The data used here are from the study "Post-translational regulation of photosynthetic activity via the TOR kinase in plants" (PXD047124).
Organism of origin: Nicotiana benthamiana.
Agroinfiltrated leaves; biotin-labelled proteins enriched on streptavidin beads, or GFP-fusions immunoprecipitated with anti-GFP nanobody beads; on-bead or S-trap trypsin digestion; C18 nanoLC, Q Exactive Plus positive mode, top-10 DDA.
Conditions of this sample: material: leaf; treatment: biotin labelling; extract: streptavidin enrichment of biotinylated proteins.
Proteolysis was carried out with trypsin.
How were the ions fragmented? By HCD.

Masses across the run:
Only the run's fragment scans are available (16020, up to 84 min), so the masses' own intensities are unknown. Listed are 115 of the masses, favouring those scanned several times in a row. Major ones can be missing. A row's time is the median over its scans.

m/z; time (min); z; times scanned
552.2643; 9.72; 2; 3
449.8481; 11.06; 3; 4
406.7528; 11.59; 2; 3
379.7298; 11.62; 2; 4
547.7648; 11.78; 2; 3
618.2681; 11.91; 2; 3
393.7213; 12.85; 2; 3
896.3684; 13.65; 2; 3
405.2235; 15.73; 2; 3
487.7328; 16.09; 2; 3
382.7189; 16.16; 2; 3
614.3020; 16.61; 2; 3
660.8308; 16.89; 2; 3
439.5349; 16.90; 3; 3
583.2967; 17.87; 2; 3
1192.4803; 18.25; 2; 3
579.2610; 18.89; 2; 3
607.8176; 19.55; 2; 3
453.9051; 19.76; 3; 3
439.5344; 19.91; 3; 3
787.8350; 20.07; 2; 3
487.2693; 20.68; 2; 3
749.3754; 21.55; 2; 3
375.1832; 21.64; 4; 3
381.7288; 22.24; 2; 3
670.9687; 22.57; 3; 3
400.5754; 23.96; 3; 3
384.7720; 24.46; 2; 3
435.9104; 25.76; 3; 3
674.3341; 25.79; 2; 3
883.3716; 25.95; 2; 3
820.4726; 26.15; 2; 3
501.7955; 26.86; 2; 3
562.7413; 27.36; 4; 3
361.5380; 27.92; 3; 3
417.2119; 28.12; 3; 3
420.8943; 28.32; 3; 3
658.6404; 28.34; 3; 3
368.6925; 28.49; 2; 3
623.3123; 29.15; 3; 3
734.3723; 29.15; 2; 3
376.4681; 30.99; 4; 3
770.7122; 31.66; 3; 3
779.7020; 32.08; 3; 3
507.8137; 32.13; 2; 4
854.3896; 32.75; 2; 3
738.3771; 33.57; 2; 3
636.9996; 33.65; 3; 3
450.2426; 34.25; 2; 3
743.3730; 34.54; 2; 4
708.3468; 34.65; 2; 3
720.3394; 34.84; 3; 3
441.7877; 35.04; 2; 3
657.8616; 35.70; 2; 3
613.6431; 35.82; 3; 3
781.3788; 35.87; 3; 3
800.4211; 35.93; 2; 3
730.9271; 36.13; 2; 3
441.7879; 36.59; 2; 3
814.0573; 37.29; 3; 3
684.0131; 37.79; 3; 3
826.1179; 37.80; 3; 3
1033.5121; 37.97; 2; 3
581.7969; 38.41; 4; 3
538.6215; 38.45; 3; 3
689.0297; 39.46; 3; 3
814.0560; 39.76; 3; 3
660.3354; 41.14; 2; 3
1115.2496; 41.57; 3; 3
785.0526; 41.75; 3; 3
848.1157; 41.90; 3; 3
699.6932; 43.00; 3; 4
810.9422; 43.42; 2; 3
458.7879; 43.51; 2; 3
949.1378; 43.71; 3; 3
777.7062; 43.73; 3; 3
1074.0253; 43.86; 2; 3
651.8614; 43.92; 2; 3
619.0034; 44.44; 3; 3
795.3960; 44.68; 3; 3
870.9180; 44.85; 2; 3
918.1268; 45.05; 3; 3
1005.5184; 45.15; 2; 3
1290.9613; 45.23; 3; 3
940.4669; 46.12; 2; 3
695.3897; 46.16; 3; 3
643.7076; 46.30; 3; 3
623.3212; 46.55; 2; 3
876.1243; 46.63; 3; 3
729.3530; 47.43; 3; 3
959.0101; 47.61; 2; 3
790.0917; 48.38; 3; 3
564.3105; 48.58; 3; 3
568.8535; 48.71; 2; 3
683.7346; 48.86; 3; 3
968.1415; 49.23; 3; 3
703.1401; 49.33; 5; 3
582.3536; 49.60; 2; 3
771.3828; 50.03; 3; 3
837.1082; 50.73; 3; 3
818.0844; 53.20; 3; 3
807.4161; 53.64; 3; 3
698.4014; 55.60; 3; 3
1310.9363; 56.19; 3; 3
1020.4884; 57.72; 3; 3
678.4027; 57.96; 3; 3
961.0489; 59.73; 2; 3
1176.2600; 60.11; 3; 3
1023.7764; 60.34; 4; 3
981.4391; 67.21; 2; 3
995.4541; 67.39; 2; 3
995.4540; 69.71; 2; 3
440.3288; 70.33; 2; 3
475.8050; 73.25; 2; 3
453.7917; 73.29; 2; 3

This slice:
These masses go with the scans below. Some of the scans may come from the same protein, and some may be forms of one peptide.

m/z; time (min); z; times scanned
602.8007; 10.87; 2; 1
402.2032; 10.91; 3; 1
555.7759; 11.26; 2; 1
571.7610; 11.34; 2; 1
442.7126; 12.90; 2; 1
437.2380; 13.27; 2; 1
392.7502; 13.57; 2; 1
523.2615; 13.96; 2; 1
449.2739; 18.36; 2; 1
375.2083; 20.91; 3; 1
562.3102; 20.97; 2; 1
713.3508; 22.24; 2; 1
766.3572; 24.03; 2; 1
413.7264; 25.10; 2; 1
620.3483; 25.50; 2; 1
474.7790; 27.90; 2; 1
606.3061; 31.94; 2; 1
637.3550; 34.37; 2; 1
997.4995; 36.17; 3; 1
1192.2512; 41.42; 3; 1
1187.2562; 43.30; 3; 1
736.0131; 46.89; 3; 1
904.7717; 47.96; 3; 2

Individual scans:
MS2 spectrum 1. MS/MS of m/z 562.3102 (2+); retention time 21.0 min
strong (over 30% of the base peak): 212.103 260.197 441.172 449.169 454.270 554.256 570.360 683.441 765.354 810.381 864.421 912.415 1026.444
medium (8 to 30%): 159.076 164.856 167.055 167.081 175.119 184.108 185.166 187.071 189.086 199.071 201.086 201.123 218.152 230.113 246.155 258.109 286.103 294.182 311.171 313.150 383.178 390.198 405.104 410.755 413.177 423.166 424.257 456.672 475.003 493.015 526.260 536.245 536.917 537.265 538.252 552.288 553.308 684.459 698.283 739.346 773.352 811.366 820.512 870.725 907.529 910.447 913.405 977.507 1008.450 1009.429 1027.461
What each peak is: 184.108 = PN-CO internal; 189.086 = a2; 199.071 = b2-H2O; 212.103 = PN internal; 260.197 = y2; 286.103 = b3-H2O; 311.171 = PNV internal; 383.178 = b7++; 410.755 = y7++; 413.177 = a4; 423.166 = b4-H2O; 424.257 = LPNV internal; 441.172 = b4; 454.270 = y8++; 526.260 = a5; 536.245 = b5-H2O; 553.308 = p-H2O++; 554.256 = b5; 570.360 = y5; 683.441 = y6; 765.354 = b7; 820.512 = y7; 864.421 = b8; 907.529 = y8; 977.507 = b9
Peptide: DTSHLPNVLK (toss-up); else DTSHIPNVLK (toss-up)
Mass alone cannot separate the I and L versions.

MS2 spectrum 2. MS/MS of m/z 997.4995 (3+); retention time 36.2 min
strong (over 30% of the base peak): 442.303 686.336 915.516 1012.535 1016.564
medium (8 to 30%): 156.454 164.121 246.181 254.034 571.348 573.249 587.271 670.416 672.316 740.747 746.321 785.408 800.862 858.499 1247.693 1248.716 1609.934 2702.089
What each peak is: 246.181 = y2; 442.303 = y4; 571.348 = y5; 587.271 = b6; 670.416 = y6; 686.336 = b7; 785.408 = b8; 858.499 = y8; 915.516 = y9; 1012.535 = b10; 1016.564 = y10
Peptide: AAISEDVVQVTTSASDADNVTGSTVEPVVK picked at isotope +1 (very likely)

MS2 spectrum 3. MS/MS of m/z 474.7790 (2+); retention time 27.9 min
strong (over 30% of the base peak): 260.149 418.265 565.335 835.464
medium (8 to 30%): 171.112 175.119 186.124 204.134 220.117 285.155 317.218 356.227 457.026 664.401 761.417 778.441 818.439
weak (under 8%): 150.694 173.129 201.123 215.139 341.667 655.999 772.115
What each peak is: 171.112 = b2; 186.124 = y2-H2O; 201.123 = y4-NH3++; 204.134 = y2; 215.139 = TL internal; 285.155 = b3; 317.218 = y3; 418.265 = y4; 565.335 = y5; 664.401 = y6; 761.417 = y7-NH3; 778.441 = y7; 818.439 = y8-NH3; 835.464 = y8
Peptide: LGNVFTLGK (near certain)

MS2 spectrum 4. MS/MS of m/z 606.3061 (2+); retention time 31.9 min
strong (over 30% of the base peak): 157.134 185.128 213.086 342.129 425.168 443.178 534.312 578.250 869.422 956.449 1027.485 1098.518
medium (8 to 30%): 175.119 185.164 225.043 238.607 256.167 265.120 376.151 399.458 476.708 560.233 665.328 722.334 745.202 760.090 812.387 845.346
What each peak is: 157.134 = a2; 175.119 = y1; 185.128 = b2; 256.167 = b3; 665.328 = y5; 812.387 = y6; 869.422 = y7; 956.449 = y8; 1027.485 = y9; 1098.518 = y10
Peptide: LAASGFEDFVR (near certain)

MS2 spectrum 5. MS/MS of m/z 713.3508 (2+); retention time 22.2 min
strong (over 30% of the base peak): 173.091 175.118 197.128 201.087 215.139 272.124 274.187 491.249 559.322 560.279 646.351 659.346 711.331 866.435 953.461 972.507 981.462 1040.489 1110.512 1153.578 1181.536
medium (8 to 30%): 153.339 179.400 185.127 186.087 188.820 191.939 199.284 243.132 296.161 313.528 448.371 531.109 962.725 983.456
What each peak is: 173.091 = a2; 201.087 = b2; 272.124 = b3; 491.249 = y4; 711.331 = y6; 953.461 = y8; 1040.489 = y9; 1153.578 = y10
Peptide: EAALSEIGYSQEK picked at isotope +1 (near certain)

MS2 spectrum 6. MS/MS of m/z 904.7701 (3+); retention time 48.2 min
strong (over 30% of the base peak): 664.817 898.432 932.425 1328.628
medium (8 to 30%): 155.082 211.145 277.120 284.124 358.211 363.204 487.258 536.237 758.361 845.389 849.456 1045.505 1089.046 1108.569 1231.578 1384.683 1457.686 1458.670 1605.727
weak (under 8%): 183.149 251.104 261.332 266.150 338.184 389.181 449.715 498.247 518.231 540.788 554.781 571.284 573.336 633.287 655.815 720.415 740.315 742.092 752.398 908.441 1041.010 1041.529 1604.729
What each peak is: 155.082 = PG internal; 183.149 = PL-CO internal; 211.145 = PL internal; 251.104 = a2; 266.150 = PPA internal; 277.120 = FE internal; 284.124 = EPG internal; 338.184 = y2; 358.211 = PLF internal; 363.204 = PPPA internal; 389.181 = b3-H2O; 449.715 = b8++; 487.258 = PLFE internal; 498.247 = b9++; 518.231 = b4-H2O; 536.237 = b4; 554.781 = b10++; 573.336 = PPPAPL internal; 633.287 = b5; 655.815 = y11-H2O++; 664.817 = y11++; 758.361 = y5; 845.389 = y6; 898.432 = b8; 932.425 = y7; 1045.505 = y8; 1089.046 = y19++; 1108.569 = b10; 1231.578 = y10; 1328.628 = y11; 1384.683 = b12; 1457.686 = y12; 1604.729 = y13; 1605.727 = y13 iso1
Peptide: DYKEPPPAPLFEPGELSSWSFYR (near certain)

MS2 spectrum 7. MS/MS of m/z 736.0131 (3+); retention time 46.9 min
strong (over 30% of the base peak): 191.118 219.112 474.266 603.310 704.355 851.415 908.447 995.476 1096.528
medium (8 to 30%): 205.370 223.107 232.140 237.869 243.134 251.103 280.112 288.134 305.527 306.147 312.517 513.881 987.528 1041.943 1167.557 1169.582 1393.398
What each peak is: 191.118 = a2; 219.112 = b2; 223.107 = SY-CO internal; 232.140 = y2; 243.134 = EL internal; 251.103 = SY internal; 288.134 = b3-H2O; 306.147 = b3; 474.266 = y4; 603.310 = y5; 704.355 = y6; 908.447 = y8; 995.476 = y9; 1096.528 = y10; 1167.557 = y11
Peptide: AFSYAELEQATSGFTEELGR (near certain)

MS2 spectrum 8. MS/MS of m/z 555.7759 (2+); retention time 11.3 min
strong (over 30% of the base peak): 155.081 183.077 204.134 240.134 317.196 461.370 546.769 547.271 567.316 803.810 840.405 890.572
What each peak is: 183.077 = b2-NH3; 204.134 = y2; 546.769 = p-H2O++; 547.271 = p-NH3++; 567.316 = y5; 840.405 = y8
Peptide: QAASDATYVGK (very likely)

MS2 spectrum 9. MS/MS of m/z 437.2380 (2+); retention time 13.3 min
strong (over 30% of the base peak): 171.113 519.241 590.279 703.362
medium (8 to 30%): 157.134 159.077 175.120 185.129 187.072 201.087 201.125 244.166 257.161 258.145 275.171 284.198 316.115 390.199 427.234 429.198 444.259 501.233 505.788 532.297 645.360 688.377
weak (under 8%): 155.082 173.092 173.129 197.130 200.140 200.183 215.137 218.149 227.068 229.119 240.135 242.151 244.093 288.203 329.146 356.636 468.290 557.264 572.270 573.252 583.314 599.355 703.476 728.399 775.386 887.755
What each peak is: 157.134 = LA-CO internal; 171.113 = b2; 173.092 = AE-CO internal; 185.129 = LA internal; 201.087 = AE internal; 244.093 = DQ internal; 257.161 = y2-H2O; 258.145 = y2-NH3; 275.171 = y2; 284.198 = b3; 316.115 = AED internal; 390.199 = y3; 429.198 = LAED internal; 501.233 = y4-H2O; 519.241 = y4; 572.270 = y5-H2O; 573.252 = y5-NH3; 590.279 = y5; 703.362 = y6
Peptide: GILAEDQK (near certain)

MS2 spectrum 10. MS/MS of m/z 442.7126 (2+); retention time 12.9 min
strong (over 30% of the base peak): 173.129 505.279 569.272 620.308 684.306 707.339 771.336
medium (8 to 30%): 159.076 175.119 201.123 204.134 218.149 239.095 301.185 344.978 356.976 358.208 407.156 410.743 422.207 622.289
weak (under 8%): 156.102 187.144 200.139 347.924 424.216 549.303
What each peak is: 173.129 = a2; 200.139 = y2-H2O; 201.123 = b2; 218.149 = y2; 301.185 = y3-CH4SO; 358.208 = y4-CH4SO; 407.156 = SDFG internal; 422.207 = y4; 505.279 = y5-CH4SO; 569.272 = y5; 620.308 = y6-CH4SO; 684.306 = y6; 707.339 = y7-CH4SO; 771.336 = y7
Peptide: ISDFGM(ox)AK (near certain)

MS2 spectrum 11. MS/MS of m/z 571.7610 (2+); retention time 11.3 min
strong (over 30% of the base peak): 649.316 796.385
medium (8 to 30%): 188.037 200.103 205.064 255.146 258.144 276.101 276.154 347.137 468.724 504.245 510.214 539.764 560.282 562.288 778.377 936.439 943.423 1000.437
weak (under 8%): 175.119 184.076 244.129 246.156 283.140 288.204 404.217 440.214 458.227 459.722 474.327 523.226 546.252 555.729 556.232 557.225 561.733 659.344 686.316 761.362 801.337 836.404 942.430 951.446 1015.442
What each peak is: 200.103 = b3; 205.064 = GM(ox) internal; 258.144 = y2-H2O; 276.101 = AGM(ox) internal; 276.154 = y2; 283.140 = b4-CH4SO; 347.137 = b4; 404.217 = y3; 539.764 = p-CH4SO++; 562.288 = y5; 649.316 = y6; 778.377 = y7-H2O; 796.385 = y7; 936.439 = y9-CH4SO; 943.423 = y8; 1000.437 = y9
Peptide: AAGM(ox)FSGTQEK (near certain)

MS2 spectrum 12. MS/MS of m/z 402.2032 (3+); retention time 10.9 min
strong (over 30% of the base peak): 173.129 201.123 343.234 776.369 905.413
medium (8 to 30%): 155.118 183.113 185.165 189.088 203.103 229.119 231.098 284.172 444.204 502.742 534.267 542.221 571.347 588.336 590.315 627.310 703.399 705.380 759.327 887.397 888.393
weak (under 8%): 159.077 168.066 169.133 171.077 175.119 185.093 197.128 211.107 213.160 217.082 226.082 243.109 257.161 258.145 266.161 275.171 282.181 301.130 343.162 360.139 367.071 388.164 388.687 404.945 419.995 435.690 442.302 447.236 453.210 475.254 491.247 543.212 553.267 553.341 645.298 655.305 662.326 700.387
What each peak is: 173.129 = a2; 183.113 = b2-H2O; 201.123 = b2; 211.107 = VE-H2O internal; 229.119 = VE internal; 243.109 = NQ internal; 266.161 = y2-H2O; 282.181 = b3-H2O; 284.172 = y2; 301.130 = YH internal; 343.162 = VEN internal; 388.164 = SYH internal; 388.687 = y6++; 444.204 = y7-H2O++; 447.236 = y3; 453.210 = y7++; 502.742 = y8++; 534.267 = y4; 553.267 = y9++; 645.298 = y5-NH3; 662.326 = y5; 776.369 = y6; 887.397 = y7-H2O; 888.393 = y7-NH3; 905.413 = y7
Peptide: VTVENQSYHK (near certain)

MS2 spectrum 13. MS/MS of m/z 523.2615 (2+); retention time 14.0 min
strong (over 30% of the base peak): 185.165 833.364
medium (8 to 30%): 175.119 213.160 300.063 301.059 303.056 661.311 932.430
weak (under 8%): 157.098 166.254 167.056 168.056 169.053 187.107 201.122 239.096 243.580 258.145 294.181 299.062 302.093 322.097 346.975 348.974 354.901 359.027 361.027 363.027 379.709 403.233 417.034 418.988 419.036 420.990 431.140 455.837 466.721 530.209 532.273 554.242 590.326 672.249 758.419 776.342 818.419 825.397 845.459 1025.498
What each peak is: 157.098 = VG internal; 175.119 = y1; 185.165 = a2; 213.160 = b2; 403.233 = y3; 431.140 = GDEE internal; 466.721 = y8++; 532.273 = y4; 661.311 = y5; 776.342 = y6; 833.364 = y7; 932.430 = y8
Peptide: LVGDEEVER (near certain)

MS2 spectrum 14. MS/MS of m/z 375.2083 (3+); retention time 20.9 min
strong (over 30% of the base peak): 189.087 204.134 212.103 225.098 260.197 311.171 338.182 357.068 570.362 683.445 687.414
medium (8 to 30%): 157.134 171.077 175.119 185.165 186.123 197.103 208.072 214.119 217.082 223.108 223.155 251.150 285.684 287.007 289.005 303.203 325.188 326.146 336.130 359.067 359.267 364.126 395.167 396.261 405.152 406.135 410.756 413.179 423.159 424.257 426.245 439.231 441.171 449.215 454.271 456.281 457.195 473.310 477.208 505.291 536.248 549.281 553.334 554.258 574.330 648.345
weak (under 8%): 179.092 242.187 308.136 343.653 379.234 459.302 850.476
What each peak is: 189.087 = a2; 217.082 = b2; 242.187 = y2-H2O; 260.197 = y2; 285.684 = y5++; 308.136 = TSH-H2O internal; 311.171 = PNV internal; 325.188 = LPN internal; 326.146 = TSH internal; 338.182 = SHL internal; 359.267 = y3; 410.756 = y7++; 413.179 = a4; 423.159 = b4-H2O; 424.257 = LPNV internal; 439.231 = TSHL internal; 441.171 = b4; 454.271 = y8++; 456.281 = y4-NH3; 473.310 = y4; 536.248 = b5-H2O; 553.334 = y5-NH3; 554.258 = b5; 570.362 = y5; 683.445 = y6
Peptide: DTSHLPNVLK (toss-up); else DTSHIPNVLK (toss-up)
Mass alone cannot separate the I and L versions.

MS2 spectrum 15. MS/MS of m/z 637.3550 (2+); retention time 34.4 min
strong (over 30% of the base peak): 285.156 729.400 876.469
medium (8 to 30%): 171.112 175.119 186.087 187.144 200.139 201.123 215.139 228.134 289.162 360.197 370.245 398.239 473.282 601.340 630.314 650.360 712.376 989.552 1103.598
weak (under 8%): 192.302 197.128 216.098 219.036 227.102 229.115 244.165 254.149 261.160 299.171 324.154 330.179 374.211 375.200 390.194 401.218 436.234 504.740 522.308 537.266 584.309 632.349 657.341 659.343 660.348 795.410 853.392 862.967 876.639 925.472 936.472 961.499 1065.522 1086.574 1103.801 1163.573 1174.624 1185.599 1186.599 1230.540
What each peak is: 171.112 = b2; 175.119 = y1; 186.087 = AN internal; 200.139 = NL-CO internal; 228.134 = NL internal; 261.160 = LF internal; 285.156 = b3; 289.162 = y2; 299.171 = ANL internal; 360.197 = y3; 370.245 = a4; 375.200 = NLF internal; 398.239 = b4; 473.282 = y4; 584.309 = y5-NH3; 601.340 = y5; 712.376 = y6-NH3; 729.400 = y6; 876.469 = y7; 989.552 = y8; 1086.574 = y9-NH3; 1103.598 = y9; 1174.624 = y10
Peptide: VANLFQQLANR (near certain)
Probably co-isolated: TLHGLQPPEATNLFNEK (3+), giving 215.139 = b2; 537.266 = y4; 650.360 = b6; 936.472 = y8; 1065.522 = y9

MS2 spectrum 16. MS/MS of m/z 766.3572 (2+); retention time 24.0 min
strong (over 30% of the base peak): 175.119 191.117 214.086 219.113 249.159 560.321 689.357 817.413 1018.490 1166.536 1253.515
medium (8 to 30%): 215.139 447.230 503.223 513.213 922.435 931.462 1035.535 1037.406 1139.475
What each peak is: 175.119 = y1; 191.117 = a2; 219.113 = b2; 447.230 = y4; 513.213 = b4; 560.321 = y5; 689.357 = y6; 817.413 = y7; 931.462 = y8; 1018.490 = y9
Peptide: FAFM(ox)SNQEINSAR picked at isotope +1 (near certain)

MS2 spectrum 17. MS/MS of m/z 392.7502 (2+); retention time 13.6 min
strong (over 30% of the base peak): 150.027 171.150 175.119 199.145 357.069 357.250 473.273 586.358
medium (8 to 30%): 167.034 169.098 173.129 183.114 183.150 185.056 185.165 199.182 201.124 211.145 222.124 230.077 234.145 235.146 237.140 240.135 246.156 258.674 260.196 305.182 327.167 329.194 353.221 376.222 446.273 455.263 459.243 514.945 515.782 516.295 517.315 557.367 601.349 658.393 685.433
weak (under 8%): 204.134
What each peak is: 169.098 = PA internal; 171.150 = a2; 183.150 = LP-CO internal; 199.145 = b2; 211.145 = LP internal; 234.145 = y2; 237.140 = y5++; 240.135 = PAA internal; 305.182 = y3; 327.167 = PAAS internal; 353.221 = LPAA internal; 376.222 = y4; 455.263 = y5-H2O; 473.273 = y5; 586.358 = y6; 685.433 = y7
Peptide: VVLPAASK (near certain)

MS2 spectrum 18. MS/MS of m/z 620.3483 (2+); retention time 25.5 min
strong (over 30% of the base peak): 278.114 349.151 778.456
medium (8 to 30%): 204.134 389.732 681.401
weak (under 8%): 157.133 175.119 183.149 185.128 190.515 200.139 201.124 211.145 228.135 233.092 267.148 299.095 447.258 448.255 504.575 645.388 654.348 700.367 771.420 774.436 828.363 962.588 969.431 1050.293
What each peak is: 157.133 = AL-CO internal; 175.119 = y1; 183.149 = LP-CO internal; 185.128 = AL internal; 211.145 = LP internal; 278.114 = b2; 349.151 = b3; 389.732 = y7++; 681.401 = y6; 778.456 = y7
Peptide: YNALPPLPAQR (near certain)

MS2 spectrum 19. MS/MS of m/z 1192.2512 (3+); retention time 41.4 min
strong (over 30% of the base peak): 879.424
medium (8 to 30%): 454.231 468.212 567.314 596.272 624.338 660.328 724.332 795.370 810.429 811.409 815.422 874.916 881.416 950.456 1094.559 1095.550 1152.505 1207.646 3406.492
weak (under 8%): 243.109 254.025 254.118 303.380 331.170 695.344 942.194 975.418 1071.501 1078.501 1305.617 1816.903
What each peak is: 243.109 = NQ internal; 454.231 = b5; 468.212 = y4; 567.314 = b6; 596.272 = y5; 624.338 = b7; 695.344 = y6; 810.429 = b8; 815.422 = y8-CH4SO; 879.424 = y8; 950.456 = y9; 1078.501 = y10; 1094.559 = b11; 1207.646 = b12
Peptide: GLDPALGWNGILSQQQYGNQQINQAPSVQSM(ox)SK picked at isotope +1 (likely)

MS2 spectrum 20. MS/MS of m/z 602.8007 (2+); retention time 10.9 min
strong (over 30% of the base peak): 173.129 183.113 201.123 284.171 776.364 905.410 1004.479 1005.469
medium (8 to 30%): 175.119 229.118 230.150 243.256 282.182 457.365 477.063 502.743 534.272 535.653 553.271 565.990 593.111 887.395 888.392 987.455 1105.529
The same neutral mass as scan 12, in a different charge state and at about the same time. The peaks in common include that scan's b2, y2, y6, y7, y8++ and y9++.
What each peak is: 173.129 = a2; 183.113 = b2-H2O; 201.123 = b2; 229.118 = VE internal; 282.182 = b3-H2O; 284.171 = y2; 502.743 = y8++; 553.271 = y9++; 776.364 = y6; 887.395 = y7-H2O; 888.392 = y7-NH3; 905.410 = y7; 987.455 = y8-NH3; 1004.479 = y8; 1105.529 = y9
Peptide: VTVENQSYHK (near certain)

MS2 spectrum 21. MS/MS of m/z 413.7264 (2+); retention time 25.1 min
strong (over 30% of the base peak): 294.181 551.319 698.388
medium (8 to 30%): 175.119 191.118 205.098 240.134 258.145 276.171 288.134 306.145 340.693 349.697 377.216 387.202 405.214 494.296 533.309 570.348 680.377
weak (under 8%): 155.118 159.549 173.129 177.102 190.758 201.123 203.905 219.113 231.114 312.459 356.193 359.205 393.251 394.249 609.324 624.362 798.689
What each peak is: 173.129 = TV-CO internal; 177.102 = FG-CO internal; 191.118 = AF-CO internal; 201.123 = TV internal; 205.098 = FG internal; 219.113 = AF internal; 240.134 = GTV-H2O internal; 258.145 = GTV internal; 276.171 = y2-H2O; 288.134 = FGT-H2O internal; 294.181 = y2; 306.145 = FGT internal; 340.693 = y6-H2O++; 349.697 = y6++; 393.251 = y3; 405.214 = p-NH3++; 494.296 = y4; 533.309 = y5-H2O; 551.319 = y5; 680.377 = y6-H2O; 698.388 = y6
Peptide: GAFGTVFK (near certain)

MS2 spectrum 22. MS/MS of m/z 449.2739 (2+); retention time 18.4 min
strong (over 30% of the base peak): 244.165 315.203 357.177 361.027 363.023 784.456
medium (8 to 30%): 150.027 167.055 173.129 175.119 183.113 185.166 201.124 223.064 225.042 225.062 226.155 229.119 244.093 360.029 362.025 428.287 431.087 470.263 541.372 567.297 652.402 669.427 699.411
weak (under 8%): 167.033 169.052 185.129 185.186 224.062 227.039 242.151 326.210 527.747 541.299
What each peak is: 185.129 = LA internal; 201.124 = a2; 226.155 = y2-H2O; 229.119 = b2; 242.151 = QI internal; 244.093 = DQ internal; 244.165 = y2; 315.203 = y3; 357.177 = b3; 428.287 = y4; 470.263 = b4; 541.372 = y5; 652.402 = y6-NH3; 669.427 = y6; 784.456 = y7
Peptide: IDQILAPK (near certain)

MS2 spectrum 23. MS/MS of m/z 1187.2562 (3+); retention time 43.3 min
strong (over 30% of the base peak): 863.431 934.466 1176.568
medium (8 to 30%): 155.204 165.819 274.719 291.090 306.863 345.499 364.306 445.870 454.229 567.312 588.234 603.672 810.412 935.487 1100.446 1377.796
What each peak is: 454.229 = b5; 567.312 = b6; 810.412 = b8; 863.431 = y8; 934.466 = y9; 1176.568 = y11
Peptide: GLDPALGWNGILSQQQYGNQQINQAPSVQSMSK picked at isotope +2 (toss-up)

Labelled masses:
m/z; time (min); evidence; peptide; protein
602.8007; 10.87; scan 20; VTVENQSYHK; Pollen-specific protein SF3-like (A0A1U7XIS4)
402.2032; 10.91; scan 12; VTVENQSYHK; Pollen-specific protein SF3-like (A0A1U7XIS4)
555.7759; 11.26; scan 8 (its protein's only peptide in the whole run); QAASDATYVGK; Mitochondrial import receptor subunit TOM9-2-like (A0A1U7YPI2) (rests on one peptide)
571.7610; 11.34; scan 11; AAGM(ox)FSGTQEK; Pollen-specific protein SF3-like (A0A1U7XIS4)
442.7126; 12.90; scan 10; ISDFGM(ox)AK; G-type lectin S-receptor-like serine/threonine-protein kinase LECRK3 (A0AC58SUY4)
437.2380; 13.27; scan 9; GILAEDQK; G-type lectin S-receptor-like serine/threonine-protein kinase LECRK3 (A0AC58SUY4)
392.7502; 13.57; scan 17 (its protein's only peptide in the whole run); VVLPAASK; Phosphatidylinositol/phosphatidylcholine transfer protein SFH2-like (A0A1U7VSM6) (rests on one peptide)
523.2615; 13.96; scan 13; LVGDEEVER; G-type lectin S-receptor-like serine/threonine-protein kinase LECRK3 (A0AC58SUY4)
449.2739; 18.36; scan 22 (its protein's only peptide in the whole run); IDQILAPK; Uncharacterized protein LOC104223912 (A0A1U7W960) (rests on one peptide)
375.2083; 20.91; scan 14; DTSHLPNVLK (I or L uncertain); Lipid phosphate phosphatase gamma, chloroplastic (A0A1U7XGD9)
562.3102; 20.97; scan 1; DTSHLPNVLK (I or L uncertain); Lipid phosphate phosphatase gamma, chloroplastic (A0A1U7XGD9)
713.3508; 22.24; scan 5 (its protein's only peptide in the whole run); EAALSEIGYSQEK picked at isotope +1; Plastid division protein PDV2 (A0A1U7VVG4) (rests on one peptide)
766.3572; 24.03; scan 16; FAFM(ox)SNQEINSAR picked at isotope +1; Uncharacterized GTP-binding protein At5g64813 (A0A1U7WXE5)
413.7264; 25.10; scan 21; GAFGTVFK; G-type lectin S-receptor-like serine/threonine-protein kinase LECRK3 (A0AC58SUY4)
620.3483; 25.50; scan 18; YNALPPLPAQR; Uncharacterized GTP-binding protein At5g64813 (A0A1U7WXE5)
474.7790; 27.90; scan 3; LGNVFTLGK; 40S ribosomal protein S4 (A0A1U7Y472)
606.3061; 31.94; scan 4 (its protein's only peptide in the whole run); LAASGFEDFVR; TraB domain-containing protein (A0A1U7VPC8) (rests on one peptide)
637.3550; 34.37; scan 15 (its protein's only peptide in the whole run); VANLFQQLANR; Plastid division protein PDV2 (A0A1U7VVG4) (rests on one peptide)
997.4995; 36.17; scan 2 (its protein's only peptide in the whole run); AAISEDVVQVTTSASDADNVTGSTVEPVVK picked at isotope +1; Uncharacterized protein LOC104236209 (A0A1U7XPH9) (rests on one peptide)
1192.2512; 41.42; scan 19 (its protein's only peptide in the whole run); GLDPALGWNGILSQQQYGNQQINQAPSVQSM(ox)SK picked at isotope +1 (uncertain); Protein PLANT CADMIUM RESISTANCE 8-like (A0A1U7Y2D6), if the peptide is right (rests on one peptide)
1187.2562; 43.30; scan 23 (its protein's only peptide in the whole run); GLDPALGWNGILSQQQYGNQQINQAPSVQSMSK picked at isotope +2 (uncertain); Protein PLANT CADMIUM RESISTANCE 8-like (A0A1U7Y2D6), if the peptide is right (rests on one peptide)
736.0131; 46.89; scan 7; AFSYAELEQATSGFTEELGR; G-type lectin S-receptor-like serine/threonine-protein kinase LECRK3 (A0AC58SUY4)
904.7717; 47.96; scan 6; DYKEPPPAPLFEPGELSSWSFYR; Aquaporin PIP1-5 (A0A1U7WNC6)

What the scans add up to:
- Scans 5 and 15: 2 peptides of Plastid division protein PDV2 (LOC104222285, A0A1U7VVG4, Nicotiana sylvestris). These scans cover residues 85-97 and 232-242 of its 289 residues.
- Scans 7, 9, 10, 13 and 21: 5 peptides of G-type lectin S-receptor-like serine/threonine-protein kinase LECRK3 (LOC107773857, A0AC58SUY4, Nicotiana tabacum). These scans cover residues 481-516, 632-639 and 719-727 of its 777 residues.
- Scans 11, 12 and 20: 2 peptides of Pollen-specific protein SF3-like (LOC104234495, A0A1U7XIS4, Nicotiana sylvestris). These scans cover residues 97-107 and 121-130 of its 189 residues.
- Scans 16 and 18: 2 peptides of Uncharacterized GTP-binding protein At5g64813 (LOC104228576, A0A1U7WXE5, Nicotiana sylvestris). These scans cover residues 280-290 and 315-327 of its 335 residues.